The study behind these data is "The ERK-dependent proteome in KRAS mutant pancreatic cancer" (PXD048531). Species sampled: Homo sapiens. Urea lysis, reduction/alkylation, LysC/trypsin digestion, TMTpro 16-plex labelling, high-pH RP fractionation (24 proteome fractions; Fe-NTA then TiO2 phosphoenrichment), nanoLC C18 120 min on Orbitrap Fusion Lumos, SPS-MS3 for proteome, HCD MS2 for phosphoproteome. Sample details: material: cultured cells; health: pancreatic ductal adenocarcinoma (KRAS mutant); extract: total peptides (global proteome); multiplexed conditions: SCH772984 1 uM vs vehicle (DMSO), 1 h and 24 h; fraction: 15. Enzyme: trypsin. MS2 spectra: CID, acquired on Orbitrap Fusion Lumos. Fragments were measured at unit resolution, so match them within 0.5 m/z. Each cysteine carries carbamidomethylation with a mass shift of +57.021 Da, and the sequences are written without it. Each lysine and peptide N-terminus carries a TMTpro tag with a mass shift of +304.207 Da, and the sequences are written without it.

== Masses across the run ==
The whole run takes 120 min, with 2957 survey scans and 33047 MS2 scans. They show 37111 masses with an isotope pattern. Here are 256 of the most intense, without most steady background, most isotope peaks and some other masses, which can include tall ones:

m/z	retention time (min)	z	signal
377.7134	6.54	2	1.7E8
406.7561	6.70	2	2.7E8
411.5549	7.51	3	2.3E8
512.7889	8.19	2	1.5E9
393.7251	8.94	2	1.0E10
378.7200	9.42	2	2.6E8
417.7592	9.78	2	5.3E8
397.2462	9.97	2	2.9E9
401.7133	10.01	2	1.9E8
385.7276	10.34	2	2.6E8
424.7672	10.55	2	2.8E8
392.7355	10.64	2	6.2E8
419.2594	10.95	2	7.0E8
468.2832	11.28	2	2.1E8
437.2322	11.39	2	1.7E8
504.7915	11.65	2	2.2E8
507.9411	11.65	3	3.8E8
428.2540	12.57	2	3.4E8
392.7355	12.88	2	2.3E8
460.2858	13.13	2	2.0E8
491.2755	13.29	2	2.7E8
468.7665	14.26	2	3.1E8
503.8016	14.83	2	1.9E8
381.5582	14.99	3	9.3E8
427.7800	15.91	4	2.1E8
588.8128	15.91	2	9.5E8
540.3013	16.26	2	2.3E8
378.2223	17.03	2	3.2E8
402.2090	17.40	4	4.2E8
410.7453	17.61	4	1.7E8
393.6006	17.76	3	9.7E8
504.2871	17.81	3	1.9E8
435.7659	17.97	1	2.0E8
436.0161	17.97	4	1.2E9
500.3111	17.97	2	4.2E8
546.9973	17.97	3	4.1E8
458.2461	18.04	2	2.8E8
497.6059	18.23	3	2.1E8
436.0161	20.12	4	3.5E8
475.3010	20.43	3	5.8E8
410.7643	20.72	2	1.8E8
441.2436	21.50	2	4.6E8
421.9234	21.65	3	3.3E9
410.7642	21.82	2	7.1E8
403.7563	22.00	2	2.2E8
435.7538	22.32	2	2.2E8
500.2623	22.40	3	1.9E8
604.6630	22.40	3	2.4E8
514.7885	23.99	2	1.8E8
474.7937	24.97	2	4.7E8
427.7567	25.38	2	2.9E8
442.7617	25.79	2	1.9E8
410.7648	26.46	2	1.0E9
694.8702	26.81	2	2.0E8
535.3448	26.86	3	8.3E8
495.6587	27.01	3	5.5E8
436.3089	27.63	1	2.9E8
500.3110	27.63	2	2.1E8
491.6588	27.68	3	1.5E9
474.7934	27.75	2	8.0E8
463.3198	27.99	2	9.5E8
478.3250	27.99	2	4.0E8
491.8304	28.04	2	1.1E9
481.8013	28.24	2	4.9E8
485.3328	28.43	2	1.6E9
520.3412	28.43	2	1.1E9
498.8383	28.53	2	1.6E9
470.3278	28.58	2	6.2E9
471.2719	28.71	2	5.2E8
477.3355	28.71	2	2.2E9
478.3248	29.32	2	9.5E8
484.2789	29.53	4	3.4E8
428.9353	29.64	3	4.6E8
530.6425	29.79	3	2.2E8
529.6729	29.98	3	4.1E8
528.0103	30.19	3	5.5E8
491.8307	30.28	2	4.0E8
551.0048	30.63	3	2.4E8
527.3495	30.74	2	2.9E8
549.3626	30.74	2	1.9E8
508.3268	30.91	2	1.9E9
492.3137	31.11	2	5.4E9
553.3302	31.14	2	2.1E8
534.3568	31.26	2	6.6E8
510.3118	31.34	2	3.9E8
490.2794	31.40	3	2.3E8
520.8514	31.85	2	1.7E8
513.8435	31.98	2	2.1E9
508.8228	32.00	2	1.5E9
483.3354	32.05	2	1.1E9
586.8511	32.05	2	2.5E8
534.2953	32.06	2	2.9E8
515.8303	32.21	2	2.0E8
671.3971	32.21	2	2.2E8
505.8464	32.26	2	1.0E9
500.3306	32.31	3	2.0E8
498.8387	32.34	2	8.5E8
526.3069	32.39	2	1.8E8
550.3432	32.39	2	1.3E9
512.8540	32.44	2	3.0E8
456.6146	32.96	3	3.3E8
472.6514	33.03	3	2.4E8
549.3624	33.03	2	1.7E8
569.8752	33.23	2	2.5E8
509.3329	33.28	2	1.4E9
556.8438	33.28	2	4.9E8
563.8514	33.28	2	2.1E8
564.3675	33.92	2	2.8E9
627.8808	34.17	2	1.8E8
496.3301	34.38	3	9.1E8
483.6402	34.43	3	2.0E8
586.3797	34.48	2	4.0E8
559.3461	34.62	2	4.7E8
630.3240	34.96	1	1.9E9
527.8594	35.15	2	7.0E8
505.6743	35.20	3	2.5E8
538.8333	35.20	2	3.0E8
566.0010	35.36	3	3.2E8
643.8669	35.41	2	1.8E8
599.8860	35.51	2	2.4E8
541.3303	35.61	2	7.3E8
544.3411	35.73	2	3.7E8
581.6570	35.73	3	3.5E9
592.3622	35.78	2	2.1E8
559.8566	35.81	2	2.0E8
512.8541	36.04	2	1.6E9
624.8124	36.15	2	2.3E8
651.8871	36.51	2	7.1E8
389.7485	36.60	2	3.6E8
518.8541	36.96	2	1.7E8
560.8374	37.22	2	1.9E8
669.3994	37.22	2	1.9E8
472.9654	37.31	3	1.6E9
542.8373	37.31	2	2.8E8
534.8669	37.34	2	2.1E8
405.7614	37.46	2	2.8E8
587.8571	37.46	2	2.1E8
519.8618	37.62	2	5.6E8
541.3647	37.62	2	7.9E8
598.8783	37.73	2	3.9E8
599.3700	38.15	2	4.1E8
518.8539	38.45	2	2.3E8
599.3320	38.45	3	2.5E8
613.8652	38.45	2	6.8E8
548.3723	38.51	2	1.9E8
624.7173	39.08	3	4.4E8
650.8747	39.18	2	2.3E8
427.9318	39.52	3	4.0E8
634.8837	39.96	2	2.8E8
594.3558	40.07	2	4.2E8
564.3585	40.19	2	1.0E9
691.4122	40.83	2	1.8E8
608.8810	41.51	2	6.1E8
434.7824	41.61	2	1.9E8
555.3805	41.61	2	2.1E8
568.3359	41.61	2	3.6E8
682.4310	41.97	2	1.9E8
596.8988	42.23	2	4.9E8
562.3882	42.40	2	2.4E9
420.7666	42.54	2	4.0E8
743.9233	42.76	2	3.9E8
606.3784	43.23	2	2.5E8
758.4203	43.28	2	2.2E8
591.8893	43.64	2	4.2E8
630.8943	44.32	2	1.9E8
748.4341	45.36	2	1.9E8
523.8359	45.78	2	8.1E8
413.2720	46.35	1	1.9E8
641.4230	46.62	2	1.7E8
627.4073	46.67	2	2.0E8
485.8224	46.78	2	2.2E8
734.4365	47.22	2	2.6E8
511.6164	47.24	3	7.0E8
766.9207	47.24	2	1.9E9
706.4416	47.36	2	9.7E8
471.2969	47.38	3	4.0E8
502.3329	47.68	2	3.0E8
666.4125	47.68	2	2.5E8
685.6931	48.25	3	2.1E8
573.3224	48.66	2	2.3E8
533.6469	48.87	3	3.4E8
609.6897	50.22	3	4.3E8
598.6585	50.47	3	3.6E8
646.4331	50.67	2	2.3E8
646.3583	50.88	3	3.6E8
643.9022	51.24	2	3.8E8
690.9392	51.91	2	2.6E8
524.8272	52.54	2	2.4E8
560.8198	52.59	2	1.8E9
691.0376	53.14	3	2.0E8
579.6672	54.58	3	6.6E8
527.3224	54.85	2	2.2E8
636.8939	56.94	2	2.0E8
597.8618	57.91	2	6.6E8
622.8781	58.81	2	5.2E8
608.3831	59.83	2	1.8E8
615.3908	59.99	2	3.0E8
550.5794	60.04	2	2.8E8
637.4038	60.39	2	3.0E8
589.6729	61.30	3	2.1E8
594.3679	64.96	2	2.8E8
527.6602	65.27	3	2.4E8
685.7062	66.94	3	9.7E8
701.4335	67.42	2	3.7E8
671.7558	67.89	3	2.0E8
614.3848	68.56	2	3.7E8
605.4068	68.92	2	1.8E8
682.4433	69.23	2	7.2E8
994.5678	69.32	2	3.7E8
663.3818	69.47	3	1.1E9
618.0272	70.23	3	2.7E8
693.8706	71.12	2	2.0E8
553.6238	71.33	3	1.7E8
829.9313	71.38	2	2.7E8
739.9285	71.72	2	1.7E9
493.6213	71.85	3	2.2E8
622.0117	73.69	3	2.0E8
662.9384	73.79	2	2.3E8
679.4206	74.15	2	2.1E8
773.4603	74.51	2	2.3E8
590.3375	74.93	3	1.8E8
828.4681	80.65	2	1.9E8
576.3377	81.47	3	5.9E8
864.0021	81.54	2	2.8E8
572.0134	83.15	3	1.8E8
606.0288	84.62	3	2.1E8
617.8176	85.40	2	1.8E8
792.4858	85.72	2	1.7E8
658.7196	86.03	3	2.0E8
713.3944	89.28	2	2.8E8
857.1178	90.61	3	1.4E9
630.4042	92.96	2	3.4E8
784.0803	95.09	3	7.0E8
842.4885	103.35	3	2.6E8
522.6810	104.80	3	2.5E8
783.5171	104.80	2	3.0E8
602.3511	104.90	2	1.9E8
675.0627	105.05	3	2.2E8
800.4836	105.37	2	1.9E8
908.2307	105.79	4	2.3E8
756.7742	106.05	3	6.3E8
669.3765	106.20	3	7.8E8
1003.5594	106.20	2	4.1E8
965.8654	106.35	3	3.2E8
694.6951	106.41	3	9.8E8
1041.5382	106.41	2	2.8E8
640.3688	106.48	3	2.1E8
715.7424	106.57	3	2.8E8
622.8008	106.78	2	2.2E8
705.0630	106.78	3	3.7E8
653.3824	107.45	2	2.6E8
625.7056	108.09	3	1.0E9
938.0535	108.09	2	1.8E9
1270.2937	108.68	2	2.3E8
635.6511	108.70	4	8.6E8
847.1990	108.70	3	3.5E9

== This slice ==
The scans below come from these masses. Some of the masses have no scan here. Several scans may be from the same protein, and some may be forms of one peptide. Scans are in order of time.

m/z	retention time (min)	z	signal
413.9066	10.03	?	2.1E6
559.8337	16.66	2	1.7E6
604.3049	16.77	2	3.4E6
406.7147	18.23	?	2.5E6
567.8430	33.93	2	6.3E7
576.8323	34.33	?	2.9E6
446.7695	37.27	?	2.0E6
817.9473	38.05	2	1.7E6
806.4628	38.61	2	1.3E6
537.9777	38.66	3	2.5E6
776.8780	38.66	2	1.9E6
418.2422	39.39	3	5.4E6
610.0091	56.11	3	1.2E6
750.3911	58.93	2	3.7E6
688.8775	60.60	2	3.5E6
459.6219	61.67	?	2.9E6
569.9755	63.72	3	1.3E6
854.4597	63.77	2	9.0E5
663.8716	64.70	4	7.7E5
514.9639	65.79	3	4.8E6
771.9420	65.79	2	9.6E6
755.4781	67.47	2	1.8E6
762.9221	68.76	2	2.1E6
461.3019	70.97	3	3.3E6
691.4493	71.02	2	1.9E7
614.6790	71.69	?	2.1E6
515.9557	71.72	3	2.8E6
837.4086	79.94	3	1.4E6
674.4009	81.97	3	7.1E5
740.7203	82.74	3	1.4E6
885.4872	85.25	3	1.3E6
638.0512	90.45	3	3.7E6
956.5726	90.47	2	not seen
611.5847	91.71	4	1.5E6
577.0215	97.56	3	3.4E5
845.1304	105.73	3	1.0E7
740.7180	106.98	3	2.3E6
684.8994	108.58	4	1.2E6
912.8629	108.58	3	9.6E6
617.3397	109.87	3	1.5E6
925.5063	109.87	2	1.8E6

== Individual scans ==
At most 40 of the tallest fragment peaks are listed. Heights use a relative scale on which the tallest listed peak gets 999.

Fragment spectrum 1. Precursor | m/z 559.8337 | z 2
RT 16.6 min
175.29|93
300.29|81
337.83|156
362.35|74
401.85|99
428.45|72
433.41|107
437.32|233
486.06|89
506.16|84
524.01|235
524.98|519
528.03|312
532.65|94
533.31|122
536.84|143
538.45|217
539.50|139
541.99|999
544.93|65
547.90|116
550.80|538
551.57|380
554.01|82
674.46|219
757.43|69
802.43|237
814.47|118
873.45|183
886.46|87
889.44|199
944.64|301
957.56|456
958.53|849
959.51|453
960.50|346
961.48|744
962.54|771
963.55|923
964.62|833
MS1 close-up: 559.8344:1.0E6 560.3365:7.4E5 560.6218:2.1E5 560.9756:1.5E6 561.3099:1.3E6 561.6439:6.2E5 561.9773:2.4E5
Best candidate: GAQIQAAR (0.99)
Source protein: BRCA1-A complex subunit Abraxas 1 (ABRAXAS1, Q6UWZ7)
Assigned peaks: y(1) (175.29), y(3)-NH3 (300.29), b(1) (362.35), b(2) (433.41), a(3) (533.31), parent-H2O^2 (550.80), b(4) (674.46), y(7) (757.43), b(5) (802.43), b(6) (873.45), b(7) (944.64)

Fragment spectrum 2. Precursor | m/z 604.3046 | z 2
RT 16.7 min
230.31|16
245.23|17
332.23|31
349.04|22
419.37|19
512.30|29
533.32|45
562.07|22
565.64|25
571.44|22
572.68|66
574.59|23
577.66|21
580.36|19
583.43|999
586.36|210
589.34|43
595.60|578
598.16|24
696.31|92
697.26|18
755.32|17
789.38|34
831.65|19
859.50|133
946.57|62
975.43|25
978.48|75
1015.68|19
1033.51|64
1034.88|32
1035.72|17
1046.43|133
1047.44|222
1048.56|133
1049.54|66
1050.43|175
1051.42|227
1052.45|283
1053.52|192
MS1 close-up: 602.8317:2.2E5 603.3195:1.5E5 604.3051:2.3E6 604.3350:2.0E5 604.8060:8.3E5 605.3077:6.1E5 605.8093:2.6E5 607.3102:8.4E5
Best candidate: NNYYSSR (0.99)
Source protein: Partitioning defective 3 homolog (PARD3, Q8TEW0)
Assigned peaks: y(3)-NH3 (332.23), b(1) (419.37), y(4) (512.30), b(2) (533.32), parent-H2O^2 (595.60), b(3) (696.31), b(3) isotope (697.26), y(6) (789.38), b(4) (859.50), b(5) (946.57), b(6) (1033.51)

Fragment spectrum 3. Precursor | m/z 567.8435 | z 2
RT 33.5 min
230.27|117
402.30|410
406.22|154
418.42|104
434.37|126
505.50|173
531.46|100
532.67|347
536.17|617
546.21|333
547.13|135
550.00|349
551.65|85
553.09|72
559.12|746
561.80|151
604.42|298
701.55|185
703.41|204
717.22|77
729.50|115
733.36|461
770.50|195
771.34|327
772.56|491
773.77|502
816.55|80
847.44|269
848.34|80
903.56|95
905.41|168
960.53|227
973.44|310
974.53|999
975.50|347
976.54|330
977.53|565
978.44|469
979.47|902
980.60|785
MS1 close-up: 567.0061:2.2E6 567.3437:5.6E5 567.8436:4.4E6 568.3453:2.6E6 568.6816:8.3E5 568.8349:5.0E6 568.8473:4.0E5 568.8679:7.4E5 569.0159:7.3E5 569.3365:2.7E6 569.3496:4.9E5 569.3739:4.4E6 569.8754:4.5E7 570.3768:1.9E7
Best candidate: TVVENIR (0.99)
Source protein: Nuclear pore complex protein Nup107 (NUP107, P57740)
Assigned peaks: y(3) (402.30), b(1) (406.22), b(2) (505.50), y(4) (531.46), parent-H2O^2 (559.12), b(3) (604.42), y(6) (729.50), b(4) (733.36), b(5) (847.44), b(5) isotope (848.34), b(6) (960.53)

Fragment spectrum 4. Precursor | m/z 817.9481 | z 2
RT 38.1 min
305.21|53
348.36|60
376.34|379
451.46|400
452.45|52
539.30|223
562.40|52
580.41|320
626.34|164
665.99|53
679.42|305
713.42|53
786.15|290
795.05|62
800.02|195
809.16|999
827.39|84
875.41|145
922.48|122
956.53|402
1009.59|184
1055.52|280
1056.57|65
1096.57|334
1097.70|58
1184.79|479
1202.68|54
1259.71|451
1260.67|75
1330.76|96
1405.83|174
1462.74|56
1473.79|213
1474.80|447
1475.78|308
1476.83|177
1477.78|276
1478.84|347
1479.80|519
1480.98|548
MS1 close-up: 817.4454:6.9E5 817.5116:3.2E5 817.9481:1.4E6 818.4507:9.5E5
Best candidate: AYSSNEVEK (0.99)
Source protein: Anaphase-promoting complex subunit 1 (ANAPC1, Q9H1A4)
Assigned peaks: a(1) (348.36), b(1) (376.34), y(1) (451.46), y(1) isotope (452.45), b(2) (539.30), y(2)-H2O (562.40), y(2) (580.41), b(3) (626.34), y(3) (679.42), b(4) (713.42), parent-H2O^2 (809.16), b(5) (827.39), y(5) (922.48), b(6) (956.53), y(6) (1009.59), b(7) (1055.52), b(7) isotope (1056.57), y(7) (1096.57), y(7) isotope (1097.70), b(8) (1184.79), y(8) (1259.71), y(8) isotope (1260.67)

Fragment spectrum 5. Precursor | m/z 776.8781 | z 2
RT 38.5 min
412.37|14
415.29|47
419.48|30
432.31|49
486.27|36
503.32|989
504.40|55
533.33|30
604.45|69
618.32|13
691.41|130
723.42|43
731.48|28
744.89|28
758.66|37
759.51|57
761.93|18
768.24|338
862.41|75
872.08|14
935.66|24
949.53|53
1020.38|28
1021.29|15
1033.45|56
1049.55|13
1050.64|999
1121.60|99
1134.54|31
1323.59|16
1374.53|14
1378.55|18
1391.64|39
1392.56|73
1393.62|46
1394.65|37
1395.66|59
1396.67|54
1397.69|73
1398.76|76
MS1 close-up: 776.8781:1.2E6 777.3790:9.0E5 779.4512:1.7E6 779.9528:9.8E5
Best candidate: NNASPFDAPCR (0.99)
Source protein: Transmembrane 9 superfamily member 1 (TM9SF1, O15321)
Assigned peaks: y(3)-NH3 (415.29), b(1) (419.48), y(3) (432.31), y(4)-NH3 (486.27), y(4) (503.32), y(4) isotope (504.40), b(2) (533.33), b(3) (604.45), y(5) (618.32), b(4) (691.41), parent-H2O^2 (768.24), y(7) (862.41), b(6) (935.66), y(8) (949.53), y(9) (1020.38), y(9) isotope (1021.29), b(7) (1050.64), b(8) (1121.60), y(10) (1134.54)

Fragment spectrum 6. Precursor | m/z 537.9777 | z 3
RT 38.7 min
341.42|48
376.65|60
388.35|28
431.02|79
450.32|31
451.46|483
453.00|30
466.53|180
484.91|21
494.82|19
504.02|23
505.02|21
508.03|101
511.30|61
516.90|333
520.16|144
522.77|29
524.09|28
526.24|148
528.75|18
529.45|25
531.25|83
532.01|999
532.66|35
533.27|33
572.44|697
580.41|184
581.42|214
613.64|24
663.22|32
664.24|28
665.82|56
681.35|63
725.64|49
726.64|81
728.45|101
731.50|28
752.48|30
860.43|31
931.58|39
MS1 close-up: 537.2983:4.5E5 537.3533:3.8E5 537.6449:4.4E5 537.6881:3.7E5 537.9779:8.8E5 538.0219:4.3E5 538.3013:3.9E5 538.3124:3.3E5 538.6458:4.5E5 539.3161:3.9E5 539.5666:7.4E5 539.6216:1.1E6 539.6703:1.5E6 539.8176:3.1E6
Best candidate: QANLEATEK (0.99)
Source protein: Golgin subfamily B member 1 (GOLGB1, Q14789)
Assigned peaks: y(3)^2 (341.42), b(5)^2 (431.02), y(1) (451.46), b(6)^2 (466.53), b(7)-H2O^2 (508.03), b(7)^2 (516.90), parent-H2O^3 (532.01), b(8)-H2O^2 (572.44), y(2) (580.41), b(8)^2 or y(8)-H2O^2 (581.42), y(3) (681.35), b(4) (731.50), y(4) (752.48), b(5) (860.43), b(6) (931.58)

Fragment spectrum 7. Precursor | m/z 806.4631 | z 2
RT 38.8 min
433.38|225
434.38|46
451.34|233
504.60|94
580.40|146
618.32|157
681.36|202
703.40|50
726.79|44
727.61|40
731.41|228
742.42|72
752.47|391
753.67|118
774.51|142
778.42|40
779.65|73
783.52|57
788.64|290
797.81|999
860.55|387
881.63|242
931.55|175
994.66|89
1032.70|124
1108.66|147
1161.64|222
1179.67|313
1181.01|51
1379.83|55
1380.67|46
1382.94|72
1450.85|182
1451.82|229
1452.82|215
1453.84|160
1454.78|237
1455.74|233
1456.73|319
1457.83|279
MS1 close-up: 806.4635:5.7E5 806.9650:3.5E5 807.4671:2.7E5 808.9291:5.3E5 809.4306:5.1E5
Same neutral mass as scan 6, in a different charge state and at about the same time. Shared peaks include scan 6's b(4), b(5), b(6), y(1), y(2), y(3) and y(4).
Best candidate: QANLEATEK (0.99)
Source protein: Golgin subfamily B member 1 (GOLGB1, Q14789)
Assigned peaks: b(1) or y(1)-H2O (433.38), y(1) (451.34), y(2) (580.40), b(3) (618.32), y(3) (681.36), a(4) (703.40), b(4) (731.41), y(4) (752.47), y(4) isotope (753.67), parent-H2O^2 (797.81), b(5) (860.55), y(5) (881.63), b(6) (931.55), y(6) (994.66), b(7) (1032.70), y(7) (1108.66), b(8) (1161.64), y(8) (1179.67)

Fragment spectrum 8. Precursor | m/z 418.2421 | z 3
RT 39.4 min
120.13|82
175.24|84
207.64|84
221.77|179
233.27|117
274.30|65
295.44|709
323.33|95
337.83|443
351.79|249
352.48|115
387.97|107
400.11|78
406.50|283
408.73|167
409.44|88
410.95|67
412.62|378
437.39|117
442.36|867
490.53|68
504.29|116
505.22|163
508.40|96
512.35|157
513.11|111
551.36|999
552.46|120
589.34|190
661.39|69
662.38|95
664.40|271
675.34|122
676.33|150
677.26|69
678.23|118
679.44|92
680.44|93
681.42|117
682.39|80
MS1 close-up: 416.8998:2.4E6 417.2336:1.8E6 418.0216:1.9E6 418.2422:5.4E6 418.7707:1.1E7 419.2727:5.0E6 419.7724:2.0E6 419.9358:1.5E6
Best candidate: HFINYVR (0.99)
Source protein: E3 ubiquitin-protein ligase UBR3 (UBR3, Q6ZT12)
Assigned peaks: imm F (120.13), y(1) (175.24), b(1)^2 (221.77), y(2) (274.30), b(2)^2 (295.44), b(3)^2 (351.79), y(6)^2 (406.50), b(4)^2 (408.73), parent-H2O^3 (412.62), y(3) (437.39), b(1) (442.36), b(5)^2 (490.53), y(4) (551.36), y(4) isotope (552.46), b(2) (589.34), y(5) (664.40)

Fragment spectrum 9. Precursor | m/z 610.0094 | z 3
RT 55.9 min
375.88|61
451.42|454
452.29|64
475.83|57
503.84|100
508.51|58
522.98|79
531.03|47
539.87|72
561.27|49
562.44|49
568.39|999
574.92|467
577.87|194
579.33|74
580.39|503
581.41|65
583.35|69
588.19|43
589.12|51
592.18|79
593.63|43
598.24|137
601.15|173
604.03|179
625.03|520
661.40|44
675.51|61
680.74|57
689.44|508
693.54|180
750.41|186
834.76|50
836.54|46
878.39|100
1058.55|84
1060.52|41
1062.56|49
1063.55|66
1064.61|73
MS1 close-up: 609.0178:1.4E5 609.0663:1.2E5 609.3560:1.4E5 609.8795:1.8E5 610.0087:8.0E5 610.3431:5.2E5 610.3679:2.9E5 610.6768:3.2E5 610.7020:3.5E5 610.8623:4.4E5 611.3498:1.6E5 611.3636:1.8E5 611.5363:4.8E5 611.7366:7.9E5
Best candidate: NM[+15.9949]AIQQELEK (0.99)
Source protein: STAM-binding protein (STAMBP, O95630)
Assigned peaks: y(1) (451.42), y(1) isotope (452.29), y(5)^2 (475.83), b(6)^2 (503.84), y(6)^2 (539.87), b(7)^2 (568.39), y(2) (580.39), y(2) isotope (581.41), parent-H2O^3 (604.03), b(8)^2 (625.03), y(3)-H2O (675.51), b(9)^2 (689.44), y(3) (693.54), b(4) (750.41), b(5) (878.39)

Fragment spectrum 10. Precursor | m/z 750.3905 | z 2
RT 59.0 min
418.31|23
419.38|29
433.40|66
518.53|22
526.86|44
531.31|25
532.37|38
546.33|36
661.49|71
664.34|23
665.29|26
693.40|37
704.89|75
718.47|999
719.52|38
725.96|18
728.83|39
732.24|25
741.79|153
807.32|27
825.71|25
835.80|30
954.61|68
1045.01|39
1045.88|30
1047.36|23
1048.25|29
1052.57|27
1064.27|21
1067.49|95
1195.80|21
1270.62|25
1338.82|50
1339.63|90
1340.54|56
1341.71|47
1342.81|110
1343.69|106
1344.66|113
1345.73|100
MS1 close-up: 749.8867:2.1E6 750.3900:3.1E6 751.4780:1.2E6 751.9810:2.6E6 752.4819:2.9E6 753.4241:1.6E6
Best candidate: QIFCQACLR (0.95)
Source protein: E3 ubiquitin-protein ligase UBR1 (UBR1, Q8IWV7)
Assigned peaks: b(1) (433.40), b(2) (546.33), b(3) (693.40), y(6) (807.32), b(6) (1052.57), y(8) (1067.49)

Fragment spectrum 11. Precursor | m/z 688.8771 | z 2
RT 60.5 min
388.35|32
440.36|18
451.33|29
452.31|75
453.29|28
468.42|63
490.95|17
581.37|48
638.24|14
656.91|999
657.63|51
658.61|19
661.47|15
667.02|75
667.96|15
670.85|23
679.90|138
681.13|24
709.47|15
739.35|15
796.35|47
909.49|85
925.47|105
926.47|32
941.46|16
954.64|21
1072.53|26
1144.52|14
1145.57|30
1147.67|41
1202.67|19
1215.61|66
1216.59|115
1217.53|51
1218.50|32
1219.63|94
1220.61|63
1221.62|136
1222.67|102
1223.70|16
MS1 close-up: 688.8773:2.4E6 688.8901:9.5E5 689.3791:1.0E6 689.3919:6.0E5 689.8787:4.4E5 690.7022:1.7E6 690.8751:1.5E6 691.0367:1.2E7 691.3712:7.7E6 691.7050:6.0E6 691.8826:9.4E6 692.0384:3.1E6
Best candidate: YLSATTGFGR (0.90)
Source protein: 3-keto-steroid reductase/17-beta-hydroxysteroid dehydrogenase 7 (HSD17B7, P56937)
Assigned peaks: b(1) (468.42), b(2) (581.37), parent-H2O^2 (679.90), y(8) (796.35), y(9) (909.49), b(8) (1145.57), b(9) (1202.67)

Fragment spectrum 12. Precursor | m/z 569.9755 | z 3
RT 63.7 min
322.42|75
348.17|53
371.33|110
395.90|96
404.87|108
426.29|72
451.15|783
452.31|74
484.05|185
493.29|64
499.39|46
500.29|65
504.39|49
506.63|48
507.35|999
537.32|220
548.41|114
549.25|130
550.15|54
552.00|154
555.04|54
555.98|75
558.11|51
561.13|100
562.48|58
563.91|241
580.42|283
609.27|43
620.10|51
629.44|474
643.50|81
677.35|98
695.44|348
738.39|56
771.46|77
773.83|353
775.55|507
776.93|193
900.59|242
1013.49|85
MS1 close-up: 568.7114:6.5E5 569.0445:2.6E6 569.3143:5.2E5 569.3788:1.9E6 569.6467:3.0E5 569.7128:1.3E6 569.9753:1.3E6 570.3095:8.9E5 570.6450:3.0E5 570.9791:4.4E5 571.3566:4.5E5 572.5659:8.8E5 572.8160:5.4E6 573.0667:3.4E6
Best candidate: M[+15.9949]ATFEIDEK (0.99)
Source protein: Insulin-degrading enzyme (IDE, P14735)
Assigned peaks: y(3)^2 (348.17), y(4)-H2O^2 (395.90), y(4)^2 (404.87), b(5)^2 (451.15), b(1) (452.31), b(6)^2 (507.35), b(7)-H2O^2 (555.98), y(2)-H2O (562.48), y(2) (580.42), y(3)-H2O (677.35), y(3) (695.44), b(4) (771.46), b(5) (900.59), b(6) (1013.49)

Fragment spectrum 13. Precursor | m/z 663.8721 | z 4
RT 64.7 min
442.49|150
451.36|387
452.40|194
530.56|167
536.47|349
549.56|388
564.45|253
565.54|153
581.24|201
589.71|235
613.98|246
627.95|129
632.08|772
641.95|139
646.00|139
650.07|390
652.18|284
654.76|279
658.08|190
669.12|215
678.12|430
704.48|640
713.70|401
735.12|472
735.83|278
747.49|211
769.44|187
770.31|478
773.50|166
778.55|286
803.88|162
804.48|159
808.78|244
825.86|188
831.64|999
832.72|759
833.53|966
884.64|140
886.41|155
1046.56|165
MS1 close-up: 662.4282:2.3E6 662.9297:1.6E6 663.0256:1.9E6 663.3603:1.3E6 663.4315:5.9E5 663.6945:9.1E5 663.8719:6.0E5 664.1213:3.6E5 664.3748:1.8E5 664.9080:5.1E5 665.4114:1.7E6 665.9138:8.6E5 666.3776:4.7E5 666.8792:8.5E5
Best candidate: ASYFICHDQETIKK (0.99)
Source protein: Phosphopentomutase (PGM2, Q96G03)
Assigned peaks: y(2)^2 (442.49), y(1) (451.36), y(8)^3 (536.47), y(4)^2 (549.56), y(5)^2 (613.98), b(8)^2 (650.07), y(6)^2 (678.12), b(9)^2 (713.70), y(7)^2 (735.83), b(10)-H2O^2 (769.44), b(4) (773.50), b(10)^2 (778.55), y(8)^2 (803.88), b(5) (886.41), b(6) (1046.56)

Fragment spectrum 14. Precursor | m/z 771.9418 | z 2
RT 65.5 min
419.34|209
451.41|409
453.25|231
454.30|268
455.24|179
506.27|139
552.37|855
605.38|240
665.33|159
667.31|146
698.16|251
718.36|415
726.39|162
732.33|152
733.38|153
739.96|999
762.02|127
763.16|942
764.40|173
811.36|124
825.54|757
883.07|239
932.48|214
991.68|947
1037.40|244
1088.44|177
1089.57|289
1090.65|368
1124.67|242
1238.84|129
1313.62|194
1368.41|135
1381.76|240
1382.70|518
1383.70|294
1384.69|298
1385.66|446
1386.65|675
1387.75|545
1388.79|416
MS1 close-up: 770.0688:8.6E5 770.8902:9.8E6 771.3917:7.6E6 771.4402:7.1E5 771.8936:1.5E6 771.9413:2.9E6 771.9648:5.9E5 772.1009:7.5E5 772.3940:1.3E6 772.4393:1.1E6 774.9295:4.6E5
Best candidate: NWLSADTK (0.99)
Source protein: Anillin (ANLN, Q9NQW6)
Assigned peaks: b(1) (419.34), y(1) (451.41), y(2) (552.37), b(2) (605.38), y(3) (667.31), b(3) (718.36), parent-H2O^2 (763.16), y(5) (825.54), b(6) (991.68), y(7) (1124.67)

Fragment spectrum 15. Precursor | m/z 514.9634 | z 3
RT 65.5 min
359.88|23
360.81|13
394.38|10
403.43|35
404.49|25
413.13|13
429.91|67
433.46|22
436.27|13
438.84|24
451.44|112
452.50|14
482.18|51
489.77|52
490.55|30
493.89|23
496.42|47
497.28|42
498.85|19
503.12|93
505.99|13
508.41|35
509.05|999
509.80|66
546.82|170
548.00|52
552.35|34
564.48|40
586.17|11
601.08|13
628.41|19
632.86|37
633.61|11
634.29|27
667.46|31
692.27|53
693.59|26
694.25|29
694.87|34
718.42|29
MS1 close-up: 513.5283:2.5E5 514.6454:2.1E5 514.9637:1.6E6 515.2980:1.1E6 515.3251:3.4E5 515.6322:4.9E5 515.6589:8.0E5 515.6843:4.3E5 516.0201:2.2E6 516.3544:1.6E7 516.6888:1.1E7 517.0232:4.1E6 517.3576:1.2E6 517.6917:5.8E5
The same neutral mass as scan 14, in a different charge state and at about the same time. The peaks in common include that scan's b(3), y(1), y(2) and y(3).
Best candidate: NWLSADTK (0.95)
Source protein: Anillin (ANLN, Q9NQW6)
Assigned peaks: y(1) (451.44), y(1) isotope (452.50), parent-H2O^3 (509.05), b(7)^2 (546.82), y(2) (552.35), y(3) (667.46), b(3) (718.42)

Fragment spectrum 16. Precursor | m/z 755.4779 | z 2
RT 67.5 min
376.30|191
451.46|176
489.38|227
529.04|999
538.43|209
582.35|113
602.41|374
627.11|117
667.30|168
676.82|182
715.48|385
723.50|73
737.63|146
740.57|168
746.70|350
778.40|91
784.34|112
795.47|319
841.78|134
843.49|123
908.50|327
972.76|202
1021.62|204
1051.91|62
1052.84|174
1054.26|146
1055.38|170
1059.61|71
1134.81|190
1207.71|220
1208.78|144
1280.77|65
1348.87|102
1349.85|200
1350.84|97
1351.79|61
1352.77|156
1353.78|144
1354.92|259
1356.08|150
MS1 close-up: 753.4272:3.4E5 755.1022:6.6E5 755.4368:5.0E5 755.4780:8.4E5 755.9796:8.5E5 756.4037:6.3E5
Best candidate: ALLIQESK (0.99)
Source protein: E3 ubiquitin-protein ligase UBR3 (UBR3, Q6ZT12)
Assigned peaks: b(1) (376.30), y(1) (451.46), b(2) (489.38), y(2) (538.43), b(3) (602.41), y(3) (667.30), b(4) (715.48), parent-H2O^2 (746.70), y(4)-NH3 (778.40), y(4) (795.47), b(5) (843.49), y(5) (908.50), b(6) (972.76), y(6) (1021.62), b(7) (1059.61), y(7) (1134.81)

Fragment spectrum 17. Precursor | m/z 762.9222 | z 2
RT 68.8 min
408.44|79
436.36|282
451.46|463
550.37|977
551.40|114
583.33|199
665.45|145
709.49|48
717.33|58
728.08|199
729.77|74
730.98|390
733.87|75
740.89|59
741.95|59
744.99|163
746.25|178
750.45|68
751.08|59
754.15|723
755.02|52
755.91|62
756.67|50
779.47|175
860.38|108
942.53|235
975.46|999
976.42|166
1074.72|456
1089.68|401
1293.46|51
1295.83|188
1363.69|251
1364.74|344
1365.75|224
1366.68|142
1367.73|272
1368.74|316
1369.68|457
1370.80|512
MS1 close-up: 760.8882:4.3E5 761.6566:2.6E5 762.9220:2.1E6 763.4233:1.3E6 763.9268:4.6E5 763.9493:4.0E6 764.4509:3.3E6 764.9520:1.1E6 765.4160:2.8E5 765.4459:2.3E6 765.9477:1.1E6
Best candidate: MFYNDVK (0.99)
Source protein: Structural maintenance of chromosomes flexible hinge domain-containing protein 1 (SMCHD1, A6NHR9)
Assigned peaks: a(1) (408.44), b(1) (436.36), y(1) (451.46), y(2) (550.37), y(2) isotope (551.40), b(2) (583.33), y(3) (665.45), b(3) (746.25), parent-H2O^2 (754.15), y(4) (779.47), b(4) (860.38), y(5) (942.53), b(5) (975.46), b(5) isotope (976.42), b(6) (1074.72), y(6) (1089.68)

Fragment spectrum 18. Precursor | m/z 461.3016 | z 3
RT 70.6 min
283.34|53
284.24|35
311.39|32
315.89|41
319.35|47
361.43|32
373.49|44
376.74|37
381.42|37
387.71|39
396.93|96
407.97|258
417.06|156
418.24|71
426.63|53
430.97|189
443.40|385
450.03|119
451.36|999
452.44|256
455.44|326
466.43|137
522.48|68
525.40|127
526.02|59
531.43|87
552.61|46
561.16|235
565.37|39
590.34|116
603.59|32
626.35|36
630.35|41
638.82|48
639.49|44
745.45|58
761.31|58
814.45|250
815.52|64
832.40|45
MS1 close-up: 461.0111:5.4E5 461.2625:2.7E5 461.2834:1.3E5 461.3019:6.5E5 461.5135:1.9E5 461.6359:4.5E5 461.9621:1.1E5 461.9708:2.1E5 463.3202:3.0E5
Best candidate: LIVDSVK (0.95); or LVLDSVK (0.05)
Source protein: Double-strand-break repair protein rad21 homolog (RAD21, O60216)
Assigned peaks for the leading candidate: b(4)^2 (373.49), y(4)^2 (376.74), b(5)-H2O^2 (407.97), b(5)^2 (417.06), y(1) (451.36), y(1) isotope (452.44), parent-H2O^3 (455.44), b(6)^2 (466.43), b(2) (531.43), b(3) (630.35), b(4) (745.45), b(5)-H2O (814.45), b(5)-H2O isotope (815.52), b(5) (832.40)

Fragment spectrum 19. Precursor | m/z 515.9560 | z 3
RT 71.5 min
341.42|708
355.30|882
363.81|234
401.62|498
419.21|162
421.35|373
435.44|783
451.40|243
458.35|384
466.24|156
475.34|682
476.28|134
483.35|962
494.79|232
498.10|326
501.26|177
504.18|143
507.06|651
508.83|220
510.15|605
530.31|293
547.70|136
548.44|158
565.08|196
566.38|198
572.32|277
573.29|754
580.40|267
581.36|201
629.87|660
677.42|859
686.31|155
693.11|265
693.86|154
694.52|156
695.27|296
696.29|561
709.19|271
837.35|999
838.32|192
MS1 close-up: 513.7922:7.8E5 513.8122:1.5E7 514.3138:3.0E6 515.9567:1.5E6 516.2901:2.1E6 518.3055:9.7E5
Best candidate: IGPHCFELLR (0.99)
Source protein: Ribosomal protein S6 kinase beta-2 (RPS6KB2, Q9UBS0)
Assigned peaks: b(4)^2 (355.30), y(6)^2 (419.21), b(5)^2 (435.44), b(2) (475.34), b(2) isotope (476.28), b(6)^2 (508.83), parent-H2O^3 (510.15), y(4) (530.31), y(9)^2 (565.08), b(3) (572.32), b(7)^2 (573.29), b(8)^2 (629.87), y(5) (677.42), b(9)^2 (686.31), y(6) (837.35), y(6) isotope (838.32)

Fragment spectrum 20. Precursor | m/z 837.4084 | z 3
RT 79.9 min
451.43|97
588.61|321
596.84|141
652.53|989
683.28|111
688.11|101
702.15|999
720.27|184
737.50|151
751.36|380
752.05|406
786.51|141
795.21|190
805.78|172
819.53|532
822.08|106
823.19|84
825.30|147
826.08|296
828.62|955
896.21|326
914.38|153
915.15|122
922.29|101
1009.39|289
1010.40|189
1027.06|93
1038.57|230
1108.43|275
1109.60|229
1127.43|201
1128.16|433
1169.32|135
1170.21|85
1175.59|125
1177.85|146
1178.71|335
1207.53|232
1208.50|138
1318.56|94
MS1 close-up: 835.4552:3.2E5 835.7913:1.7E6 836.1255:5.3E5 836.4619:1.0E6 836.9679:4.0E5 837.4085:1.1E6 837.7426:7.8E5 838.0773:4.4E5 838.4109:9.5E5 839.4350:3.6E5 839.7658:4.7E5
Best candidate: GILGYTEHQVVSSDFNSDTH (0.99)
Source protein: Glyceraldehyde-3-phosphate dehydrogenase (GAPDH, P04406)
Assigned peaks: b(8)^2 (588.61), b(9)^2 (652.53), b(10)^2 (702.15), y(6) (720.27), b(11)^2 (751.36), b(12)^2 (795.21), b(14)^2 (896.21), y(8) (922.29), y(9) (1009.39), y(9) isotope (1010.40), b(7) (1038.57), y(10) (1108.43), y(10) isotope (1109.60), b(18)^2 (1127.43), b(8) (1175.59), y(11) (1207.53), y(11) isotope (1208.50), y(12)-NH3 (1318.56)

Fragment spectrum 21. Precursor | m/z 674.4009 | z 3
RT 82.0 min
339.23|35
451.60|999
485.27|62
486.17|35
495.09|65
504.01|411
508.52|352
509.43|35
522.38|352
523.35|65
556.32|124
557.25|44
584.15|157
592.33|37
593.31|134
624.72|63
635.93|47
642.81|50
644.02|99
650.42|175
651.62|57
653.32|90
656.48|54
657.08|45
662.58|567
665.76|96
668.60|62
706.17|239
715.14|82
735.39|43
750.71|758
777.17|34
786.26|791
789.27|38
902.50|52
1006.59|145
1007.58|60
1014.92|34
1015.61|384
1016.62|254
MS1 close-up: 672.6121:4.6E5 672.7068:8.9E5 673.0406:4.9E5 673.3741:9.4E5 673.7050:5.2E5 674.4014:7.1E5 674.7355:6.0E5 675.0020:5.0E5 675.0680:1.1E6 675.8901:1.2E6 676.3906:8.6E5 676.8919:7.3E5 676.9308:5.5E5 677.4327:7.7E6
Best candidate: GALQN[+0.9840]IIPASTGAAK (0.80); or GALQ[+0.9840]NIIPASTGAAK (0.15)
Source protein: Glyceraldehyde-3-phosphate dehydrogenase (GAPDH, P04406)
Assigned peaks for the leading candidate: y(8)^2 (504.01), b(7)^2 (508.52), y(2) (522.38), y(2) isotope (523.35), b(9)^2 (592.33), y(3) (593.31), b(10)^2 (635.93), y(4) (650.42), b(4)-H2O (656.48), b(12)-H2O^2 (706.17), b(12)^2 (715.14), b(13)^2 (750.71), b(14)^2 (786.26), b(6) (902.50), y(8) (1006.59), y(8) isotope (1007.58), b(7) (1015.61), b(7) isotope (1016.62)

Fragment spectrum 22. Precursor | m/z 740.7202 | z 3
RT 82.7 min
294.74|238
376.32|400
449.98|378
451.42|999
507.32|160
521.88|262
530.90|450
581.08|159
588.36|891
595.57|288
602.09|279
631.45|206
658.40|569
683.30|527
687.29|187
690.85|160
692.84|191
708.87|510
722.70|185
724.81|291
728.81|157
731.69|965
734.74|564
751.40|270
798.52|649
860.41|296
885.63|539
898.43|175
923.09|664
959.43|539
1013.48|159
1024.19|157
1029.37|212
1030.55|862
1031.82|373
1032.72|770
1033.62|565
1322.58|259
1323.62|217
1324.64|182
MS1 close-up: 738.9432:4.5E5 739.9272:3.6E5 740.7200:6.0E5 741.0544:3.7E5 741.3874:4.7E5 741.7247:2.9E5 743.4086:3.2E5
Best candidate: APEEEVTFDFYHK (0.99)
Source protein: E3 ubiquitin-protein ligase UBR1 (UBR1, Q8IWV7)
Assigned peaks: y(2)^2 (294.74), b(1) or y(3)^2 (376.32), y(4)^2 (449.98), y(1) (451.42), y(5)^2 (507.32), b(7)-H2O^2 (521.88), b(7)^2 (530.90), y(6)^2 (581.08), y(2) (588.36), b(8)-H2O^2 (595.57), y(7)^2 (631.45), parent-H2O^3 (734.74), y(3) (751.40), b(5) (860.41), b(12)^2 (885.63), y(4) (898.43), y(12)^2 (923.09), b(6) (959.43), y(5) (1013.48), b(9) (1322.58), b(9) isotope (1323.62)

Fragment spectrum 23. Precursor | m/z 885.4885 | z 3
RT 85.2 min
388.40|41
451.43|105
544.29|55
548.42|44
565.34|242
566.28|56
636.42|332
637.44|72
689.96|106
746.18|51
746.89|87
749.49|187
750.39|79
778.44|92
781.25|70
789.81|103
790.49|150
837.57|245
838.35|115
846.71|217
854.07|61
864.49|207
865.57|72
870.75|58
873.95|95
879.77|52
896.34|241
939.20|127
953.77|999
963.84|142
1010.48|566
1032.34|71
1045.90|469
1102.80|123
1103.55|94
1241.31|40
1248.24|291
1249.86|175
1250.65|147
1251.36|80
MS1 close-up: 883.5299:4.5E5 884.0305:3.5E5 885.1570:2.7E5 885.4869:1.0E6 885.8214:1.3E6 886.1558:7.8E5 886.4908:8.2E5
Best candidate: TGEADREVSEISIVDIANK (0.99)
Source protein: Golgin subfamily B member 1 (GOLGB1, Q14789)
Assigned peaks: y(1) (451.43), y(2)-NH3 (548.42), y(2) (565.34), y(2) isotope (566.28), y(3) (636.42), y(3) isotope (637.44), b(10)^2 (689.96), y(4) (749.49), y(4) isotope (750.39), b(5) (778.44), b(12)^2 (789.81), b(13)-H2O^2 (837.57), b(13)^2 (846.71), y(5) (864.49), y(5) isotope (865.57), parent-H2O^3 (879.77), b(14)^2 (896.34), y(14)^2 (939.20), b(15)^2 (953.77), y(6) (963.84), b(16)^2 (1010.48), y(16)^2 (1032.34), b(17)^2 (1045.90), b(18)^2 (1102.80), b(9) (1249.86)

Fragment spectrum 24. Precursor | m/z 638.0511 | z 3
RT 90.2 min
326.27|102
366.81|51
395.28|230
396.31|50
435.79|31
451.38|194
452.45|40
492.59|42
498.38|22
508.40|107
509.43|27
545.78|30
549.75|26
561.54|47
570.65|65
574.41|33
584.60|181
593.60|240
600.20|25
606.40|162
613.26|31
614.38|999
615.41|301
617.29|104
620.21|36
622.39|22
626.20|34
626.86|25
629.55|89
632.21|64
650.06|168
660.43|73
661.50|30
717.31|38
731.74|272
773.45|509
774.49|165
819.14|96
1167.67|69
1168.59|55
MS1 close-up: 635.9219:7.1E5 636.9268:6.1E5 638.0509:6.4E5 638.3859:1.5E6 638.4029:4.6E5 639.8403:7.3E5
Best candidate: QQVLPLDSIYK (0.99)
Source protein: Structural maintenance of chromosomes flexible hinge domain-containing protein 1 (SMCHD1, A6NHR9)
Assigned peaks: b(5)^2 (435.79), y(1) (451.38), y(1) isotope (452.45), b(7)^2 (549.75), y(7)^2 (570.65), b(8)-H2O^2 (584.60), b(8)^2 (593.60), y(2) (614.38), y(2) isotope (615.41), y(8)^2 (626.86), b(9)^2 (650.06), b(3) (660.43), b(3) isotope (661.50), b(10)^2 or y(10)-H2O^2 (731.74), b(4) (773.45), b(4) isotope (774.49), b(8)-H2O (1167.67), b(8)-H2O isotope (1168.59)

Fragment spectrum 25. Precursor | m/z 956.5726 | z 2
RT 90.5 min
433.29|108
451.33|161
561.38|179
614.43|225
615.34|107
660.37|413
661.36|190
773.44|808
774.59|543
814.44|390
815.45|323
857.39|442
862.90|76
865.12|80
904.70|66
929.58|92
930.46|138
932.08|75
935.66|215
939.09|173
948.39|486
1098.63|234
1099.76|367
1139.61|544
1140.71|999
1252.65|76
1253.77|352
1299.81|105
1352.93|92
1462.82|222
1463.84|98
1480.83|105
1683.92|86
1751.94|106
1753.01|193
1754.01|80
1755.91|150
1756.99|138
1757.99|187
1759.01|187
Same neutral mass as scan 24, in a different charge state and at about the same time. Recurring here: that scan's b(3), b(4), y(1) and y(2).
Best candidate: QQVLPLDSIYK (0.99)
Source protein: Structural maintenance of chromosomes flexible hinge domain-containing protein 1 (SMCHD1, A6NHR9)
Assigned peaks: b(1) (433.29), y(1) (451.33), b(2) (561.38), y(2) (614.43), y(2) isotope (615.34), b(3) (660.37), b(3) isotope (661.36), b(4) (773.44), y(4) (814.44), y(5) (929.58), parent-NH3^2 (948.39), b(7) (1098.63), y(7) (1139.61), y(8) (1252.65), y(10)-NH3 (1462.82), y(10)-NH3 isotope (1463.84)

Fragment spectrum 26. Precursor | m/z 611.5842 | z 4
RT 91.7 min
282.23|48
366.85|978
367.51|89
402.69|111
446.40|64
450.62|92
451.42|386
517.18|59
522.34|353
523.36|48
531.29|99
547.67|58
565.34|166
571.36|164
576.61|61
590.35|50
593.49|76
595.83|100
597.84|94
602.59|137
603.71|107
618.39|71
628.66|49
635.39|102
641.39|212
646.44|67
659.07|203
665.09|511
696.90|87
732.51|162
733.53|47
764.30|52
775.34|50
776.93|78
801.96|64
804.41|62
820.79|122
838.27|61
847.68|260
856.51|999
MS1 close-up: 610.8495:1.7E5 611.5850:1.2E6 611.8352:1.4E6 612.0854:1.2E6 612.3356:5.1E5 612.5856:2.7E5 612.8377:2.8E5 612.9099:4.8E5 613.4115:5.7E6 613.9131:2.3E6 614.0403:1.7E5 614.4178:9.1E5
Best candidate: IISN[+0.9840]ASCTTNCLAPLAK (0.98)
Source protein: Glyceraldehyde-3-phosphate dehydrogenase (GAPDH, P04406)
Assigned peaks: y(4)^2 (366.85), b(5)^2 or y(5)^2 (402.69), y(1) (451.42), y(2) (522.34), y(2) isotope (523.36), b(2) (531.29), a(3) (590.35), y(8)^2 (595.83), y(3) (635.39), y(9)^2 (646.44), y(10)^2 (696.90), y(4) (732.51), b(11)^2 (764.30), y(11)^2 (776.93), b(5) (804.41), b(12)^2 or y(12)^2 (820.79)

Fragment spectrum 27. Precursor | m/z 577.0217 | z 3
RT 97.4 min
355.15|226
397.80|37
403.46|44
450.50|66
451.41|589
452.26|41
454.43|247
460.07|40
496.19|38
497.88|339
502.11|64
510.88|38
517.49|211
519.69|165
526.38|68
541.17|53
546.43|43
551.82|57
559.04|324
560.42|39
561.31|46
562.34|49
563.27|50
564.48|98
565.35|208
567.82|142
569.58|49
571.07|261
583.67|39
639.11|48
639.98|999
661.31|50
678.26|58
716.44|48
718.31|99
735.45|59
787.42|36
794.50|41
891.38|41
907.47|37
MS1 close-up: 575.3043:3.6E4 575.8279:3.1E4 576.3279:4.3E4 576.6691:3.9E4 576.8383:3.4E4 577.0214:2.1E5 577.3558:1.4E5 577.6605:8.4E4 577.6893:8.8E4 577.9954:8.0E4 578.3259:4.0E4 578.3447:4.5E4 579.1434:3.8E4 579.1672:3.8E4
Best candidate: AIYAALSGNLK (0.95)
Source protein: Nuclear pore complex protein Nup107 (NUP107, P57740)
Assigned peaks: b(5)^2 (397.80), y(1) (451.41), y(1) isotope (452.26), b(6)^2 (454.43), b(7)^2 (497.88), b(8)-H2O^2 (517.49), b(8)^2 (526.38), y(2)-H2O (546.43), y(2) (564.48), parent-H2O^3 (571.07), b(10)^2 (639.98), y(4) (735.45), b(5) (794.50), b(6) (907.47)

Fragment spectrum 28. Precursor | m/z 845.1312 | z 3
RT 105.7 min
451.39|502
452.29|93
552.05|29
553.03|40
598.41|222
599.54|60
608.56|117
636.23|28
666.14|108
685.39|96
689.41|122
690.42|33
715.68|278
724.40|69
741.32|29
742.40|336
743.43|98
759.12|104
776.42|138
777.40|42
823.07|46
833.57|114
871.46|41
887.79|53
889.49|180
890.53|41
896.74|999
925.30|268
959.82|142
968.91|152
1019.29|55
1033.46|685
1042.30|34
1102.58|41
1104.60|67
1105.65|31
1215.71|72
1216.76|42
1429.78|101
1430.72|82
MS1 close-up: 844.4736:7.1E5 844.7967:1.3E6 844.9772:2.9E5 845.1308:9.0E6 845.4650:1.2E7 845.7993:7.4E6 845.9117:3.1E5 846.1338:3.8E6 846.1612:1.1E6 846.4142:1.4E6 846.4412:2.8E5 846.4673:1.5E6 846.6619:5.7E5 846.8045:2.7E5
Best candidate: LGDVSPTQIDVSQFGSFK (0.99)
Source protein: Microtubule-associated protein 1B (MAP1B, P46821)
Assigned peaks: y(1) (451.39), y(1) isotope (452.29), y(7)^2 (553.03), y(2) (598.41), y(2) isotope (599.54), b(9)^2 (608.56), b(10)^2 (666.14), y(3) (685.39), b(4) (689.41), b(4) isotope (690.42), b(11)^2 (715.68), y(4)-H2O (724.40), y(4) (742.40), y(4) isotope (743.43), b(12)^2 (759.12), b(5) (776.42), b(5) isotope (777.40), b(13)^2 (823.07), y(5)-H2O (871.46), y(5) (889.49), y(5) isotope (890.53), b(14)^2 (896.74), b(15)^2 (925.30), b(16)^2 (968.91), b(17)-H2O^2 (1033.46), b(17)^2 (1042.30), b(8) (1102.58), y(7) (1104.60), y(7) isotope (1105.65), b(9) (1215.71), b(9) isotope (1216.76), b(11) (1429.78), b(11) isotope (1430.72)

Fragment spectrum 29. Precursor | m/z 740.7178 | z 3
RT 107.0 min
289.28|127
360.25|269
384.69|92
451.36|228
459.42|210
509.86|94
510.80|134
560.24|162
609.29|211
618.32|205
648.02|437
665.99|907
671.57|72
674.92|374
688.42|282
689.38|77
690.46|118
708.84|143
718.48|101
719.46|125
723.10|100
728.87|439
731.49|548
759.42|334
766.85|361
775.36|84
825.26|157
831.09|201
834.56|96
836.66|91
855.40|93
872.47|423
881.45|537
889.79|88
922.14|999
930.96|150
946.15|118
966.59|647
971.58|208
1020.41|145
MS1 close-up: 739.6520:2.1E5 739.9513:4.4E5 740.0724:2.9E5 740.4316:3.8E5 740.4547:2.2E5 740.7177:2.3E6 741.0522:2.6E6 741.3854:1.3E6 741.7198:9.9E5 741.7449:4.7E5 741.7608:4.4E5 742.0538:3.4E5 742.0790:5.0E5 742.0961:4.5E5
Best candidate: EDPMGWQSLLAQTVANR (0.99)
Source protein: Anaphase-promoting complex subunit 1 (ANAPC1, Q9H1A4)
Assigned peaks: y(2) (289.28), y(3) (360.25), y(4) (459.42), b(6)^2 (510.80), y(5) (560.24), b(8)-H2O^2 (609.29), a(3) or b(8)^2 (618.32), b(9)-H2O^2 (665.99), b(9)^2 (674.92), y(6) (688.42), y(6) isotope (689.38), b(10)^2 (731.49), y(7) (759.42), b(11)^2 (766.85), b(12)^2 (831.09), y(15)^2 (836.66), y(8) (872.47), b(13)^2 (881.45), b(14)-H2O^2 (922.14), b(14)^2 (930.96), b(15)^2 (966.59), b(6) (1020.41)

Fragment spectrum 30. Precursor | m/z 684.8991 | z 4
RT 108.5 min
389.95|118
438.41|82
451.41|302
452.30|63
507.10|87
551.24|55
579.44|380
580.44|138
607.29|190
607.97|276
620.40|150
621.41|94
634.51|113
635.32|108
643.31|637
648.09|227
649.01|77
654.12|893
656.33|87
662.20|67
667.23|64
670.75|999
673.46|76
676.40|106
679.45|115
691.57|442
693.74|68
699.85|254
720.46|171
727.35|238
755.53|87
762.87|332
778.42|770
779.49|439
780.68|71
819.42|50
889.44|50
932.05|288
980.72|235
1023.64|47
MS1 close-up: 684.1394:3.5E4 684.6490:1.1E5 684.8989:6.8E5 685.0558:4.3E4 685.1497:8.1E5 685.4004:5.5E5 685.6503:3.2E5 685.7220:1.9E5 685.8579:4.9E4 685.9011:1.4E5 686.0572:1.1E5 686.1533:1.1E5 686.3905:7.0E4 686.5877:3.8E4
Best candidate: FINVPPQIALPMYQQLQK (0.99)
Source protein: BRCA2 and CDKN1A-interacting protein (BCCIP, Q9P287)
Assigned peaks: b(4)^2 (389.95), b(5)^2 (438.41), y(1) (451.41), y(2) (579.44), y(2) isotope (580.44), b(9)^2 (643.31), y(8)^2 (670.75), b(3) (679.45), b(10)^2 (699.85), y(9)^2 (727.35), y(10)^2 (762.87), b(4) (778.42), b(4) isotope (779.49), y(11)^2 (819.42)

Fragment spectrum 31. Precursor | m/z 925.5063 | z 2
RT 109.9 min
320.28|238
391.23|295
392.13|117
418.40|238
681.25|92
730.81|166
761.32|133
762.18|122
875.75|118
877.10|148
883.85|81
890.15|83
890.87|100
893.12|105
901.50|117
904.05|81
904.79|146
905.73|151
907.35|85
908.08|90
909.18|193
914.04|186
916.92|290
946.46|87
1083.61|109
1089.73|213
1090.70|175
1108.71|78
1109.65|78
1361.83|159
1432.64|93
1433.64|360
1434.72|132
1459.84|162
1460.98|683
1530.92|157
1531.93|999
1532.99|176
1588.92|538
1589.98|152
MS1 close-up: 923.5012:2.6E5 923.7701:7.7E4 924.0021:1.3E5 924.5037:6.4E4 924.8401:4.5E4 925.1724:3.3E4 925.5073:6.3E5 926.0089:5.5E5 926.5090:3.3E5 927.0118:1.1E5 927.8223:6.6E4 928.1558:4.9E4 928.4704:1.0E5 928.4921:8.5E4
Best candidate: IPNIYAIGDVVAGPM[+15.9949] (0.70); or something else (0.30)
Source protein: Dihydrolipoyl dehydrogenase, mitochondrial (DLD, P09622), if the peptide is right
Assigned peaks: y(3) (320.28), y(4) (391.23), b(1) (418.40), y(8) (761.32), b(5) (905.73), b(7) (1089.73), b(7) isotope (1090.70), y(11) (1108.71), y(14) (1432.64), b(11) (1459.84), b(12) (1530.92)

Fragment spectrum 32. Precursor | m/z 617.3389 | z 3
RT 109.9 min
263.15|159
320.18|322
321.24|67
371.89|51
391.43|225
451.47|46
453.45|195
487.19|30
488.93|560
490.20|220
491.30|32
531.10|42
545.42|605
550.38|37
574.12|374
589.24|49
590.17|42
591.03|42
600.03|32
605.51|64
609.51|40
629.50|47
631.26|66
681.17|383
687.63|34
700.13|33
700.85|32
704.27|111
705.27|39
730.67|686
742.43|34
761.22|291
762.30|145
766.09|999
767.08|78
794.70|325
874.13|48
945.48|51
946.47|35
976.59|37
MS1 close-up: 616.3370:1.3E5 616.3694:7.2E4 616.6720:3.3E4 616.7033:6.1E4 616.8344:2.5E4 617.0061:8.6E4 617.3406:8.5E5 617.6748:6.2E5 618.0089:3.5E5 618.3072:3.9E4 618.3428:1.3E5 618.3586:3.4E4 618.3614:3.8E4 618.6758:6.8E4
Best candidate: IPNIYAIGDVVAGPM[+15.9949] (0.98)
Source protein: Dihydrolipoyl dehydrogenase, mitochondrial (DLD, P09622)
Assigned peaks: y(2) (263.15), y(3) (320.18), y(4) (391.43), b(5)^2 (453.45), b(6)^2 (488.93), y(5) (490.20), y(5) isotope (491.30), b(7)^2 (545.42), b(8)^2 (574.12), y(6) (589.24), b(3) (629.50), b(9)^2 (631.26), b(10)^2 (681.17), y(7) (704.27), y(7) isotope (705.27), b(11)^2 (730.67), b(4) (742.43), y(8) (761.22), y(8) isotope (762.30), b(12)^2 (766.09), b(13)^2 (794.70), y(10) (945.48), y(10) isotope (946.47), b(6) (976.59)

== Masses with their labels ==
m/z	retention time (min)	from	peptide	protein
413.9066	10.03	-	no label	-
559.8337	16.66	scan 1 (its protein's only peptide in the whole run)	GAQIQAAR	ABRAXAS1 (rests on one peptide)
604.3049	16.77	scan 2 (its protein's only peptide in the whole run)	NNYYSSR	PARD3 (rests on one peptide)
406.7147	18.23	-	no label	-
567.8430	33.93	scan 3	TVVENIR	NUP107
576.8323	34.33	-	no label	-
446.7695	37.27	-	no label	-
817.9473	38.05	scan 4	AYSSNEVEK	ANAPC1
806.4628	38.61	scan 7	QANLEATEK	GOLGB1
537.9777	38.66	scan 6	QANLEATEK	GOLGB1
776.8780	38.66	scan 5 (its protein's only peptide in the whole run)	NNASPFDAPCR	TM9SF1 (rests on one peptide)
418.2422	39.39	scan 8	HFINYVR	UBR3
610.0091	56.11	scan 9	NM[+15.9949]AIQQELEK	STAMBP
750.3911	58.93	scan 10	QIFCQACLR	UBR1
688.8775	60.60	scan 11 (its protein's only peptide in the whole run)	YLSATTGFGR	HSD17B7 (rests on one peptide)
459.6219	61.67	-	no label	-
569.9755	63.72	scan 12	M[+15.9949]ATFEIDEK	IDE
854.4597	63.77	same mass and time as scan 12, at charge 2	M[+15.9949]ATFEIDEK	IDE
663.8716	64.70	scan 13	ASYFICHDQETIKK	PGM2
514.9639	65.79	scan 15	NWLSADTK	ANLN
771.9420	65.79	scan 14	NWLSADTK	ANLN
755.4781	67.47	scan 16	ALLIQESK	UBR3
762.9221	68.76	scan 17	MFYNDVK	SMCHD1
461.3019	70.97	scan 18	LIVDSVK	RAD21
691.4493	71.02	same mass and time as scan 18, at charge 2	LIVDSVK	RAD21
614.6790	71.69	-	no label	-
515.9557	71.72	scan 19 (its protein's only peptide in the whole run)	IGPHCFELLR	RPS6KB2 (rests on one peptide)
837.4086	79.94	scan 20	GILGYTEHQVVSSDFNSDTH	GAPDH
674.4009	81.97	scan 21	GALQN[+0.9840]IIPASTGAAK (site uncertain)	GAPDH
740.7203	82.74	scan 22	APEEEVTFDFYHK	UBR1
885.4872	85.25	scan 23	TGEADREVSEISIVDIANK	GOLGB1
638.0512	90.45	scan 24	QQVLPLDSIYK	SMCHD1
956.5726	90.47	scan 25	QQVLPLDSIYK	SMCHD1
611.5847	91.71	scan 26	IISN[+0.9840]ASCTTNCLAPLAK	GAPDH
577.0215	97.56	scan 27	AIYAALSGNLK	NUP107
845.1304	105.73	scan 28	LGDVSPTQIDVSQFGSFK	MAP1B
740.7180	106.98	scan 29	EDPMGWQSLLAQTVANR	ANAPC1
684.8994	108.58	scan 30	FINVPPQIALPMYQQLQK	BCCIP
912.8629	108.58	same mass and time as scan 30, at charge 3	FINVPPQIALPMYQQLQK	BCCIP
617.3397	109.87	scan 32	IPNIYAIGDVVAGPM[+15.9949]	DLD
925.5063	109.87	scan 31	IPNIYAIGDVVAGPM[+15.9949] (uncertain)	DLD, if the peptide is right

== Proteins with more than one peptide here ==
- Scans 3 and 27: 2 peptides of Nuclear pore complex protein Nup107 (NUP107, P57740). These scans cover residues 426-436 and 638-644 of its 925 residues.
- Scans 4 and 29: 2 peptides of Anaphase-promoting complex subunit 1 (ANAPC1, Q9H1A4). These scans cover residues 141-149 and 1710-1726 of its 1944 residues.
- Scans 6, 7 and 23: 2 peptides of Golgin subfamily B member 1 (GOLGB1, Q14789). These scans cover residues 517-535 and 1770-1778 of its 3259 residues.
- Scans 8 and 16: 2 peptides of E3 ubiquitin-protein ligase UBR3 (UBR3, Q6ZT12). These scans cover residues 995-1001 and 1734-1741 of its 1888 residues.
- Scans 10 and 22: 2 peptides of E3 ubiquitin-protein ligase UBR1 (UBR1, Q8IWV7). These scans cover residues 333-341 and 932-944 of its 1749 residues.
- Scans 17, 24 and 25: 2 peptides of Structural maintenance of chromosomes flexible hinge domain-containing protein 1 (SMCHD1, A6NHR9). These scans cover residues 1612-1618 and 1771-1781 of its 2005 residues.
- Scans 20, 21 and 26: 3 peptides of Glyceraldehyde-3-phosphate dehydrogenase (GAPDH, P04406). These scans cover residues 146-162, 201-215 and 272-291 of its 335 residues.